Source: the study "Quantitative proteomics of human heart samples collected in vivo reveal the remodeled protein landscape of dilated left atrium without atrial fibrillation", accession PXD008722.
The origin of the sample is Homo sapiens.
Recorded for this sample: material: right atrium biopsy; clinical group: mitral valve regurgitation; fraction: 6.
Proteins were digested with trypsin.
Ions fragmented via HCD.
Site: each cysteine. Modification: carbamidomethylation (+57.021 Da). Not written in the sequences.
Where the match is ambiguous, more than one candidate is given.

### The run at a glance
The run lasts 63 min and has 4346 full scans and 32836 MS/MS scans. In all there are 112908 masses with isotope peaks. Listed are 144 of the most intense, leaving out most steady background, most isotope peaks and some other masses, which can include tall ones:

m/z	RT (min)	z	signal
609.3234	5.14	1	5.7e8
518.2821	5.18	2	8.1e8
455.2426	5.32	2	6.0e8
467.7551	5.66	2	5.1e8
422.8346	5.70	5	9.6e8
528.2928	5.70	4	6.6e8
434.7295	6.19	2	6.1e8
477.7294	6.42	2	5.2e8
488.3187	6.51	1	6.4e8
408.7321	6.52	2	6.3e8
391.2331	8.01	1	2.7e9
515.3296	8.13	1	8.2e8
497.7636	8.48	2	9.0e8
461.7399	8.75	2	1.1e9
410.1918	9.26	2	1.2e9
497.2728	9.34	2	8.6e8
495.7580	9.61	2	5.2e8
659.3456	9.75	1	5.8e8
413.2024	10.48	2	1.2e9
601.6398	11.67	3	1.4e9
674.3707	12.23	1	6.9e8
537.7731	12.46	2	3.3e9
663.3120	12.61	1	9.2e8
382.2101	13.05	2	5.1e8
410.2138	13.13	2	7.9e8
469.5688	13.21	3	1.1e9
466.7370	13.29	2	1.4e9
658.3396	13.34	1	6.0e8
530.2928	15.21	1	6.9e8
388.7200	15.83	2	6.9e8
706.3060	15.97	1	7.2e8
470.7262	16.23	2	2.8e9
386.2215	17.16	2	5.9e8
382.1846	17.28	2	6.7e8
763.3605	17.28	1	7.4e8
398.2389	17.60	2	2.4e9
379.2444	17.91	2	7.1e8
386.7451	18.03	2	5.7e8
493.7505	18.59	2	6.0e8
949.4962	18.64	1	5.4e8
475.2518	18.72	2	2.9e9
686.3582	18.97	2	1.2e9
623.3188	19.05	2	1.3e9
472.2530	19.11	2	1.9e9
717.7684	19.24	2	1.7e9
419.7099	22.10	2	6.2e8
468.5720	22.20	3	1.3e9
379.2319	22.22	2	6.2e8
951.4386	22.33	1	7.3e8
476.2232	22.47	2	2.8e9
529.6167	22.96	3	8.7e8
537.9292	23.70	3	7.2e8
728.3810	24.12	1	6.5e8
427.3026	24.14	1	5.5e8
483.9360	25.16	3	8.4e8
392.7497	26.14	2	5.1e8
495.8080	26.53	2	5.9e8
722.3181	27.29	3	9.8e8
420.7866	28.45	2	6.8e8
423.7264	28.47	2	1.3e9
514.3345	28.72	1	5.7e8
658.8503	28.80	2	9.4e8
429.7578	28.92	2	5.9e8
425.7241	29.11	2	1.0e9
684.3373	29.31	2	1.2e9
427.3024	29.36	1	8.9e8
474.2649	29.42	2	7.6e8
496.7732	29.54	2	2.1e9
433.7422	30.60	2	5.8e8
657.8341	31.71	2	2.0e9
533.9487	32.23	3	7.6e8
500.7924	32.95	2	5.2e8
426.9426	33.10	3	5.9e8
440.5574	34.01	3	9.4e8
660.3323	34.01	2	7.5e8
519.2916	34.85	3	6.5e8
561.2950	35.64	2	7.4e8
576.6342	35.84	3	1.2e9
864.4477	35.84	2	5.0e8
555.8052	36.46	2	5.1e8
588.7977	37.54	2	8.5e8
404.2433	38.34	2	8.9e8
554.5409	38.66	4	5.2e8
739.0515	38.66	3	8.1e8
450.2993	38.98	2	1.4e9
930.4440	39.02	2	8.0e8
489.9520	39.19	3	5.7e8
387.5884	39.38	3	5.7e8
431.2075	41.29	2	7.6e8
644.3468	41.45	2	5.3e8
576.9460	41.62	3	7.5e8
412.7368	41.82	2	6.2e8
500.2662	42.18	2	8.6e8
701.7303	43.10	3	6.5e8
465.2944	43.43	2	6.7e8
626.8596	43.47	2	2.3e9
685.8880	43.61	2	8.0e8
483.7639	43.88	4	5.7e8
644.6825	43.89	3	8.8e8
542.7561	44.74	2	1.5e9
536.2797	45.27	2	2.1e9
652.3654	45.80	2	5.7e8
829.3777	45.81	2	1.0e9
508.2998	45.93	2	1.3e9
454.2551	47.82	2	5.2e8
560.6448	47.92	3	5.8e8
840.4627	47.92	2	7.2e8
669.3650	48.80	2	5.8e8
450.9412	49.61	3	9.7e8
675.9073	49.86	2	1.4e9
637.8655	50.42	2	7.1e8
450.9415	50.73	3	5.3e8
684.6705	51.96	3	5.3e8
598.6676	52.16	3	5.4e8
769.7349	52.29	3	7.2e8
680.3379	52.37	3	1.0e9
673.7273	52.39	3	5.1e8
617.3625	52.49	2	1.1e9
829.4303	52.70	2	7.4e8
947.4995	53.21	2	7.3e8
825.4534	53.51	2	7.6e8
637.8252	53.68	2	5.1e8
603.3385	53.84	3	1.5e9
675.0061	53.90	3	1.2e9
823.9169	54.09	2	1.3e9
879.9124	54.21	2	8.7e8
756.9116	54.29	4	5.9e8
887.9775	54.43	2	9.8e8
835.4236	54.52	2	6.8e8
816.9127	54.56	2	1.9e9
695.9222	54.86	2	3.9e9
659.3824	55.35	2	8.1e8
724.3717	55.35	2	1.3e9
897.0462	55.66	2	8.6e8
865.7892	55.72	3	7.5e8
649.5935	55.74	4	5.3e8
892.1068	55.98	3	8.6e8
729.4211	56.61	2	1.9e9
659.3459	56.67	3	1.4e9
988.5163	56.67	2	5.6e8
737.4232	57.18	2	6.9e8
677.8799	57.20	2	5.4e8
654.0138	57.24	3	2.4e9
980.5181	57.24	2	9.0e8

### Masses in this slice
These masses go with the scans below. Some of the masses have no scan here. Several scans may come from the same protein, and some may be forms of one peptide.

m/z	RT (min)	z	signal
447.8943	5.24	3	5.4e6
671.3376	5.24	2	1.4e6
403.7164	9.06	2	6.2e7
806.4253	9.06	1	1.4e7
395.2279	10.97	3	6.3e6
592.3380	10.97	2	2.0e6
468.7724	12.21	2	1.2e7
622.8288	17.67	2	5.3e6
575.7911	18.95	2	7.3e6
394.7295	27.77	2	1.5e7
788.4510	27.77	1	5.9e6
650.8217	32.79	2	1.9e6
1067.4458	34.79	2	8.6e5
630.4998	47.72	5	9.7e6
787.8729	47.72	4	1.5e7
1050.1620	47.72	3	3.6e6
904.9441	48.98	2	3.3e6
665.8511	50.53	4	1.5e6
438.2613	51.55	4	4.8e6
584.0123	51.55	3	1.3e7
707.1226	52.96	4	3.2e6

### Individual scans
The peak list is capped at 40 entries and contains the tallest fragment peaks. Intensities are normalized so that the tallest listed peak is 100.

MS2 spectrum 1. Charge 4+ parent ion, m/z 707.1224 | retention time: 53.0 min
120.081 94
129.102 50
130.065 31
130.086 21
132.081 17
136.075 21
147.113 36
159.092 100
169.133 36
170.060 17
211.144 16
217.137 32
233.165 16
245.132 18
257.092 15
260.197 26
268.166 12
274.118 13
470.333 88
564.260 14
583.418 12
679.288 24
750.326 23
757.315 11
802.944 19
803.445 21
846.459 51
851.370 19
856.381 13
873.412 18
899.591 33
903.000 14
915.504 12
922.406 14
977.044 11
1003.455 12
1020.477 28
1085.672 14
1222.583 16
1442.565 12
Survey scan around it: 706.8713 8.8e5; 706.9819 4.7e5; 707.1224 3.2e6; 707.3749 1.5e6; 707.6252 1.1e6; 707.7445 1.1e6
Peak identities: [(147.113, "y1+ +K"), (260.197, "y2+ +I"), (470.333, "y4+ +PL"), (583.418, "y5+ +I"), (899.591, "y8+ +STK"), (1085.672, "y9+ +W"), (802.944, "y14++"), (846.459, "y15++ +S"), (903.000, "y16++ +I"), (274.118, "b2+ +WS"), (873.412, "b8+"), (1020.477, "b9+ +F"), (129.102, "y1-H2O+"), (130.086, "y1-NH3+"), (757.315, "b7-NH3+"), (856.381, "b8-NH3+"), (1003.455, "b9-NH3+"), (211.144, "internal IP"), (120.081, "imm(F)"), (159.092, "imm(W)"), (803.445, "y14++ isotope")]
Leading candidate: WSEGGKEVFISGSFNNWSTKIPLIK via the M+1 peak, probability 0.90

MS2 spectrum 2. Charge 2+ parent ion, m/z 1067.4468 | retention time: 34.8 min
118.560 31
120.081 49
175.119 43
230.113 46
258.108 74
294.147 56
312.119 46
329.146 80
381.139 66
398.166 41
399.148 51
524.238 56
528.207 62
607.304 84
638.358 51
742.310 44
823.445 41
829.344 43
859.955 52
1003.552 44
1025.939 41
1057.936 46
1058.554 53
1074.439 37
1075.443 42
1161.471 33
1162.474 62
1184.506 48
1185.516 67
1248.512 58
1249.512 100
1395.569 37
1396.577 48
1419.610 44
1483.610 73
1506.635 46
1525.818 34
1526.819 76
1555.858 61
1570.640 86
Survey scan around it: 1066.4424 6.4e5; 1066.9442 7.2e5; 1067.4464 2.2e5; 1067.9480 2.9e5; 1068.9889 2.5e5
Peak identities: [(294.147, "y2+ +M[Oxidation]K"), (524.238, "y4+ +TE"), (742.310, "y6+ +SM"), (829.344, "y7+ +S"), (1074.439, "y10+ +SSA"), (1161.471, "y11+ +S"), (1248.512, "y12+ +S"), (1395.569, "y13+ +F"), (258.108, "b2+ +QE"), (329.146, "b3+ +A"), (1184.506, "y12-CH4SO+"), (312.119, "b3-NH3+"), (398.166, "b4-H2O+"), (399.148, "b4-NH3+"), (230.113, "a2+"), (1057.936, "precursor-NH3++"), (120.081, "imm(F)"), (1075.443, "y10+ isotope"), (1162.474, "y11+ isotope"), (1185.516, "y12-CH4SO+ isotope"), (1249.512, "y12+ isotope"), (1396.577, "y13+ isotope")]
Leading candidate: QEASFSSFSSSSASSMTEM[Oxidation]K via the M+2 peak, probability 0.99

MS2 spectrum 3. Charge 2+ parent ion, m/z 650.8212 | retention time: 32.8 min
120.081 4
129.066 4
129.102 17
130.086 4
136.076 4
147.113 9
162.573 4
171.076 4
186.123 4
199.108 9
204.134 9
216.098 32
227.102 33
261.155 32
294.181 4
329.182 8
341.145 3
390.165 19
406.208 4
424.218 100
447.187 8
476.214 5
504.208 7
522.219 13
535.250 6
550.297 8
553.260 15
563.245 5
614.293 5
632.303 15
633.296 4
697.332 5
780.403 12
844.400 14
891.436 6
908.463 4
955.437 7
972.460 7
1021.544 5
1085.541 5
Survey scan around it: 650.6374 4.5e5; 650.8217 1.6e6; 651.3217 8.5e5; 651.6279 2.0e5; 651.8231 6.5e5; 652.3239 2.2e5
Peak identities: [(147.113, "y1+ +K"), (294.181, "y2+ +F"), (550.297, "y5+ +GQA"), (697.332, "y6+ +M[Oxidation]"), (844.400, "y7+ +F"), (972.460, "y8+ +Q"), (1085.541, "y9+ +L"), (216.098, "b2+ +TN"), (329.182, "b3+ +L"), (129.102, "y1-H2O+"), (130.086, "y1-NH3+"), (780.403, "y7-CH4SO+"), (908.463, "y8-CH4SO+"), (955.437, "y8-NH3+"), (1021.544, "y9-CH4SO+"), (120.081, "imm(F)")]
Leading candidate: TNLQFM[Oxidation]GQAFK, probability 0.99

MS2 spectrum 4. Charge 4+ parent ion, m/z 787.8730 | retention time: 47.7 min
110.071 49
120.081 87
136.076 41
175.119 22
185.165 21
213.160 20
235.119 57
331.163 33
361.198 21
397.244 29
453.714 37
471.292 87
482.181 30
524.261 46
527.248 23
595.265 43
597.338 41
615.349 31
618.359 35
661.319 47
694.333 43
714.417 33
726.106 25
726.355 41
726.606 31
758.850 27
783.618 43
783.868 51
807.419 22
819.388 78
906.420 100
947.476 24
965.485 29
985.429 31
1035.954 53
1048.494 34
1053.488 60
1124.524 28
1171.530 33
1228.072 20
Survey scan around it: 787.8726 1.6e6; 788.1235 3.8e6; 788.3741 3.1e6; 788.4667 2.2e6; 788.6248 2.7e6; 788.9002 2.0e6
Peak identities: [(175.119, "y1+ +R"), (361.198, "y2+ +W"), (524.261, "y3+ +Y"), (661.319, "y4+ +H"), (331.163, "y4++"), (819.388, "y6+ +GT"), (906.420, "y7+ +S"), (453.714, "y7++"), (1053.488, "y8+ +F"), (527.248, "y8++"), (1124.524, "y9+ +A"), (758.850, "y13++"), (985.429, "y17++"), (1035.954, "y18++ +T"), (1171.530, "y21++ +SAL"), (1228.072, "y22++ +L"), (726.106, "y26++++"), (482.181, "b4+"), (595.265, "b5+ +L"), (694.333, "b6+ +V"), (807.419, "b7+ +L"), (965.485, "b9+ +SA"), (1048.494, "b20++"), (947.476, "b9-H2O+"), (783.618, "precursor-NH3++++"), (185.165, "internal LV-CO"), (213.160, "internal LV"), (235.119, "internal PH"), (110.071, "imm(H)"), (120.081, "imm(F)"), (136.076, "imm(Y)"), (726.355, "y26++++ isotope"), (726.606, "y26++++ 2nd isotope"), (783.868, "precursor-NH3++++ isotope")]
Leading candidate: CSPHLVLSALTSDNHGATYAFSGTHYWR, probability 0.99

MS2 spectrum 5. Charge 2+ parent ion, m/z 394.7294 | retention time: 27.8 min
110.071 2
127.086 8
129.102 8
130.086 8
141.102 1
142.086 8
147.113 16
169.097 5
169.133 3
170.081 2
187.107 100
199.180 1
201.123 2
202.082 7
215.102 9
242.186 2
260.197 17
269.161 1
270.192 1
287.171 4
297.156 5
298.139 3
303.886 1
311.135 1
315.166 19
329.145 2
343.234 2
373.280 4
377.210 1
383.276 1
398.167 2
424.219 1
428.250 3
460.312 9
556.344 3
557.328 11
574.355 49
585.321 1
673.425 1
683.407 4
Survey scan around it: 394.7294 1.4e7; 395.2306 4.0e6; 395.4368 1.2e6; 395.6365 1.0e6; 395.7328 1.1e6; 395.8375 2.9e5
Peak identities: [(147.113, "y1+ +K"), (260.197, "y2+ +L"), (373.280, "y3+ +L"), (460.312, "y4+ +S"), (574.355, "y5+ +N"), (673.425, "y6+ +V"), (215.102, "b2+ +DV"), (329.145, "b3+ +N"), (129.102, "y1-H2O+"), (130.086, "y1-NH3+"), (242.186, "y2-H2O+"), (556.344, "y5-H2O+"), (557.328, "y5-NH3+"), (311.135, "b3-H2O+"), (398.167, "b4-H2O+"), (187.107, "a2+"), (201.123, "internal SL"), (202.082, "internal NS"), (297.156, "internal NSL-H2O"), (315.166, "internal NSL"), (428.250, "internal NSLL")]
Leading candidate: DVNSLLK, probability 0.99

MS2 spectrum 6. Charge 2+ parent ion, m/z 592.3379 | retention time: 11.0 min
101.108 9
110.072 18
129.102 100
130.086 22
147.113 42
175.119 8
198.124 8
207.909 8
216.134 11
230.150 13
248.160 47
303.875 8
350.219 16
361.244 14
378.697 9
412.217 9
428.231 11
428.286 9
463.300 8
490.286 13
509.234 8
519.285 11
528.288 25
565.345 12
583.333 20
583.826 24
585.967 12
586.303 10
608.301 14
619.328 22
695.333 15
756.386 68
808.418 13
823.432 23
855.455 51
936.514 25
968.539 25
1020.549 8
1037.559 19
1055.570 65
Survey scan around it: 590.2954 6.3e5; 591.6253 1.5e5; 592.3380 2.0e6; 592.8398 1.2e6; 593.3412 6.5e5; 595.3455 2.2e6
Peak identities: [(147.113, "y1+ +K"), (248.160, "y2+ +T"), (361.244, "y3+ +I"), (490.286, "y4+ +E"), (619.328, "y5+ +E"), (756.386, "y6+ +H"), (378.697, "y6++"), (855.455, "y7+ +V"), (428.231, "y7++"), (968.539, "y8+ +I"), (1055.570, "y9+ +S"), (528.288, "y9++"), (216.134, "b2+ +KS"), (428.286, "b4+ +IV"), (565.345, "b5+ +H"), (823.432, "b7+ +EE"), (412.217, "b7++"), (936.514, "b8+ +I"), (1037.559, "b9+ +T"), (519.285, "b9++"), (129.102, "y1-H2O+"), (130.086, "y1-NH3+"), (230.150, "y2-H2O+"), (198.124, "b2-H2O+"), (101.108, "a1+"), (583.333, "precursor-H2O++"), (583.826, "precursor-NH3++"), (350.219, "internal IVH"), (509.234, "internal HEEI"), (110.072, "imm(H)")]
Leading candidate: KSIVHEEITK, probability 0.99

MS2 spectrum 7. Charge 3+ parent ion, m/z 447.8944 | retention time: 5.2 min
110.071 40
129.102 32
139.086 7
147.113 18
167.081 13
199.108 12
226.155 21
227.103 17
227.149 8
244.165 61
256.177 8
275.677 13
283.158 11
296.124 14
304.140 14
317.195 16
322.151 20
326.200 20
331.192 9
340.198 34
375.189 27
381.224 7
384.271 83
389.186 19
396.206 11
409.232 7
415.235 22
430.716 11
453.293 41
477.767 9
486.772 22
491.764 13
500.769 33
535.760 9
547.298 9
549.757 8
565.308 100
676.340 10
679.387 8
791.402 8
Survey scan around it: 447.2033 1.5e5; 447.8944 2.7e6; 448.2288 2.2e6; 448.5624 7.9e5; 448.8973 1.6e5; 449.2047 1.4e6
Peak identities: [(147.113, "y1+ +K"), (244.165, "y2+ +P"), (381.224, "y3+ +H"), (565.308, "y5+ +PS"), (283.158, "y5++"), (791.402, "y7+ +PE"), (396.206, "y7++"), (256.177, "b2+ +RV"), (384.271, "b3+ +K"), (389.186, "b6++ +S[Phospho]PE"), (549.757, "b9++ +PSH"), (129.102, "y1-H2O+"), (226.155, "y2-H2O+"), (547.298, "y5-H2O+"), (676.340, "y6-H2O+"), (430.716, "y8-H3PO4++"), (453.293, "b4-H3PO4+"), (227.149, "b4-H3PO4++"), (275.677, "b5-H3PO4++"), (679.387, "b6-H3PO4+"), (340.198, "b6-H3PO4++"), (500.769, "b9-H3PO4++"), (415.235, "precursor-H3PO4+++"), (199.108, "internal PE-CO"), (227.103, "internal PE"), (304.140, "internal PSH-H2O"), (322.151, "internal PSH"), (110.071, "imm(H)")]
Leading candidate: RVKS[Phospho]PEPSHPK, probability 0.99

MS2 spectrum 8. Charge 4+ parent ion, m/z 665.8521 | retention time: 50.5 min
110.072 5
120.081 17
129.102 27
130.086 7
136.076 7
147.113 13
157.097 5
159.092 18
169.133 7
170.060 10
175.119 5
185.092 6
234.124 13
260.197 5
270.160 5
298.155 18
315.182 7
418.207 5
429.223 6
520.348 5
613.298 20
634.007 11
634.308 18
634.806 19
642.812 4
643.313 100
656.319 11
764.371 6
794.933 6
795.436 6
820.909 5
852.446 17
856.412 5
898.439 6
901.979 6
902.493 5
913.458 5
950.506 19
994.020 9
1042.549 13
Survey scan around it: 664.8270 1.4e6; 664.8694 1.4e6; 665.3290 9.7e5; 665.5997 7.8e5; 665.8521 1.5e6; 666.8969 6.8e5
Peak identities: [(147.113, "y1+ +K"), (260.197, "y2+ +I"), (520.348, "y4+ +FL"), (794.933, "y14++"), (852.446, "y15++ +D"), (901.979, "y16++ +V"), (950.506, "y17++ +P"), (634.007, "y17+++"), (994.020, "y18++ +S"), (1042.549, "y19++ +P"), (315.182, "b2+ +WK"), (429.223, "b3+ +N"), (129.102, "y1-H2O+"), (130.086, "y1-NH3+"), (298.155, "b2-NH3+"), (656.319, "b5-NH3+"), (157.097, "internal PS-CO"), (185.092, "internal PS"), (110.072, "imm(H)"), (120.081, "imm(F)"), (159.092, "imm(W)"), (795.436, "y14++ isotope")]
Leading candidate: WKNFPSPVDAAFRQGHN[Deamidated]SVFLIK via the M+1 peak, probability 0.70 / WKNFPSPVDAAFRQ[Deamidated]GHNSVFLIK via the M+1 peak, probability 0.20

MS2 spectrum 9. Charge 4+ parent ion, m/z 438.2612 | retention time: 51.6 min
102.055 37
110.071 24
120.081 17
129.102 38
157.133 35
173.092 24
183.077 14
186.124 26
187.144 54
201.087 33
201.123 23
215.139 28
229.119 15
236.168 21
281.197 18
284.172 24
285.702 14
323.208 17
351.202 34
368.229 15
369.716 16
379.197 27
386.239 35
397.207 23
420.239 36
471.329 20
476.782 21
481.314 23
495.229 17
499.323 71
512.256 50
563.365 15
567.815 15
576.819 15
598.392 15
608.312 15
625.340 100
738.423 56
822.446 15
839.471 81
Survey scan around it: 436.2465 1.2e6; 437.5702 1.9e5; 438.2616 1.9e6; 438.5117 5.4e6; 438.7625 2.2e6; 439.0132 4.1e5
Peak identities: [(284.172, "y2+ +HK"), (512.256, "y4+ +NN"), (625.340, "y5+ +L"), (738.423, "y6+ +L"), (369.716, "y6++"), (839.471, "y7+ +T"), (420.239, "y7++"), (476.782, "y8++ +L"), (576.819, "y10++ +EA"), (186.124, "b2+ +GK"), (386.239, "b4+ +IS"), (499.323, "b5+ +I"), (598.392, "b6+ +V"), (129.102, "y1-H2O+"), (495.229, "y4-NH3+"), (608.312, "y5-NH3+"), (822.446, "y7-NH3+"), (567.815, "y10-H2O++"), (281.197, "b3-H2O+"), (368.229, "b4-H2O+"), (481.314, "b5-H2O+"), (471.329, "a5+"), (173.092, "internal EA-CO"), (183.077, "internal EA-H2O"), (187.144, "internal LT-CO"), (201.087, "internal EA"), (201.123, "internal IS"), (215.139, "internal LT"), (229.119, "internal VE"), (102.055, "imm(E)"), (110.071, "imm(H)")]
Leading candidate: GKISIVEALTLLNNHK, probability 0.99

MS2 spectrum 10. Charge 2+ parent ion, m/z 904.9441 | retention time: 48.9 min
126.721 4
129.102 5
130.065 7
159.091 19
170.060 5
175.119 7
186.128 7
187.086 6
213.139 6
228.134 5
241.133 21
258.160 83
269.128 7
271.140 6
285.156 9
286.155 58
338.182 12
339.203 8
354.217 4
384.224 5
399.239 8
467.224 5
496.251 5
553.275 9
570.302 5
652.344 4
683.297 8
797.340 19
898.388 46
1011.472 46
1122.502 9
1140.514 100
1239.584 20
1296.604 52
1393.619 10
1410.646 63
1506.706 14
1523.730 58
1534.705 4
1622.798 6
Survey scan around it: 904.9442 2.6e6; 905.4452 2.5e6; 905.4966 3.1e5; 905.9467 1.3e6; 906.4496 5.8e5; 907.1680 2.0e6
Peak identities: [(175.119, "y1+ +R"), (338.182, "y2+ +Y"), (467.224, "y3+ +E"), (683.297, "y5+ +SE"), (797.340, "y6+ +N"), (898.388, "y7+ +T"), (1011.472, "y8+ +L"), (1140.514, "y9+ +E"), (1239.584, "y10+ +V"), (1296.604, "y11+ +G"), (1410.646, "y12+ +N"), (1523.730, "y13+ +L"), (1622.798, "y14+ +V"), (286.155, "b2+ +WV"), (399.239, "b3+ +L"), (570.302, "b5+ +NG"), (1122.502, "y9-H2O+"), (1393.619, "y12-NH3+"), (1506.706, "y13-NH3+"), (496.251, "b4-NH3+"), (553.275, "b5-NH3+"), (652.344, "b6-NH3+"), (258.160, "a2+"), (228.134, "internal LN"), (271.140, "internal NGV"), (285.156, "internal LNG"), (384.224, "internal VLNG"), (159.091, "imm(W)")]
Leading candidate: WVLNGVELTNSEEYR, probability 0.99

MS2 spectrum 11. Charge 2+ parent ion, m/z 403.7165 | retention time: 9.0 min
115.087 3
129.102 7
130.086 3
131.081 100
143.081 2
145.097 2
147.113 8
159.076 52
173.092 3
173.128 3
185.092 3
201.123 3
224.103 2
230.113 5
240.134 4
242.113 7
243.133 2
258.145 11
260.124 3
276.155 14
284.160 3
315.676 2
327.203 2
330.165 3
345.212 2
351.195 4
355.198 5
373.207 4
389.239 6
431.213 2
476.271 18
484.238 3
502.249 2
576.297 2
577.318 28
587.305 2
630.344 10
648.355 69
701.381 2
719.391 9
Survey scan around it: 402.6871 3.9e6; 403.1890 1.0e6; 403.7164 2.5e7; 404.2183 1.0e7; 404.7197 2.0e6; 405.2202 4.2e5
Peak identities: [(147.113, "y1+ +K"), (276.155, "y2+ +E"), (389.239, "y3+ +L"), (476.271, "y4+ +S"), (577.318, "y5+ +T"), (648.355, "y6+ +A"), (719.391, "y7+ +A"), (159.076, "b2+ +SA"), (230.113, "b3+ +A"), (129.102, "y1-H2O+"), (130.086, "y1-NH3+"), (258.145, "y2-H2O+"), (630.344, "y6-H2O+"), (315.676, "y6-H2O++"), (701.381, "y7-H2O+"), (351.195, "y7-H2O++"), (131.081, "a2+"), (115.087, "internal AA-CO"), (143.081, "internal AA"), (145.097, "internal AT-CO"), (173.092, "internal AT"), (173.128, "internal SL-CO"), (201.123, "internal SL"), (242.113, "internal ATS-H2O"), (243.133, "internal LE"), (260.124, "internal ATS"), (330.165, "internal SLE"), (373.207, "internal ATSL"), (431.213, "internal TSLE")]
Leading candidate: SAATSLEK, probability 0.99

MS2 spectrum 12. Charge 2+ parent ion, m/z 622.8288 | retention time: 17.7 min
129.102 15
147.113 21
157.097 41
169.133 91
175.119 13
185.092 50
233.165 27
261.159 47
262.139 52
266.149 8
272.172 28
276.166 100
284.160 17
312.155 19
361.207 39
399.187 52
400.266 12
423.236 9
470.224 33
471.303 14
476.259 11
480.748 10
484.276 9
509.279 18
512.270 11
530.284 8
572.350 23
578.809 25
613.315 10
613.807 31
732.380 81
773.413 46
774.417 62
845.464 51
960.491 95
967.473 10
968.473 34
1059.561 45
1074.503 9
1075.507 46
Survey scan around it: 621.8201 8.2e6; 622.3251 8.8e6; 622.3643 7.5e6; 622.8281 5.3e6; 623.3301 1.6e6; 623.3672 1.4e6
Peak identities: no assignments
Leading candidate: no confident match

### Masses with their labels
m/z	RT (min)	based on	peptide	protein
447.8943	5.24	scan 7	RVKS[Phospho]PEPSHPK	TTN
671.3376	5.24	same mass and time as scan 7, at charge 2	RVKS[Phospho]PEPSHPK	TTN
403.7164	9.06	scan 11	SAATSLEK	TTN
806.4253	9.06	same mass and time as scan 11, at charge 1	SAATSLEK	TTN
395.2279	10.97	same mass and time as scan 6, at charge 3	KSIVHEEITK	TTN
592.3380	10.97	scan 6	KSIVHEEITK	TTN
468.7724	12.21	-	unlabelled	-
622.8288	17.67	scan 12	unlabelled	-
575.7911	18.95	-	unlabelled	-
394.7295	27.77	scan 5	DVNSLLK	NDUFAF4
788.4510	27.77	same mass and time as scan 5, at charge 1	DVNSLLK	NDUFAF4
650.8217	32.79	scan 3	TNLQFM[Oxidation]GQAFK	TTN
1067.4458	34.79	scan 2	QEASFSSFSSSSASSMTEM[Oxidation]K via the M+2 peak	TTN
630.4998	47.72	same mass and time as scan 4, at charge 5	CSPHLVLSALTSDNHGATYAFSGTHYWR	HPX
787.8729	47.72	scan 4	CSPHLVLSALTSDNHGATYAFSGTHYWR	HPX
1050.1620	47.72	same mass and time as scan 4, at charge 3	CSPHLVLSALTSDNHGATYAFSGTHYWR	HPX
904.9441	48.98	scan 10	WVLNGVELTNSEEYR	TTN
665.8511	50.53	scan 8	WKNFPSPVDAAFRQGHN[Deamidated]SVFLIK via the M+1 peak (uncertain)	HPX
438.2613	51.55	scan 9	GKISIVEALTLLNNHK	NDUFAF4
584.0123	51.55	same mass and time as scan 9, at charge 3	GKISIVEALTLLNNHK	NDUFAF4
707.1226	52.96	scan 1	WSEGGKEVFISGSFNNWSTKIPLIK via the M+1 peak	PRKAB2

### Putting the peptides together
- Scans 2, 3, 6, 7, 10 and 11: 6 peptides of Titin (TTN, Q8WZ42). These scans cover residues 33611-33621, 33729-33739, 33938-33954, 33997-34011 and 34187-34206 of its 34350 residues.
- Scans 4 and 8: 2 peptides of Hemopexin (HPX, P02790). These scans cover residues 90-112 and 257-284 of its 462 residues.
- Scans 5 and 9: 2 peptides of NADH dehydrogenase [ubiquinone] 1 alpha subcomplex assembly factor 4 (NDUFAF4, Q9P032). These scans cover residues 112-127 and 148-154 of its 175 residues.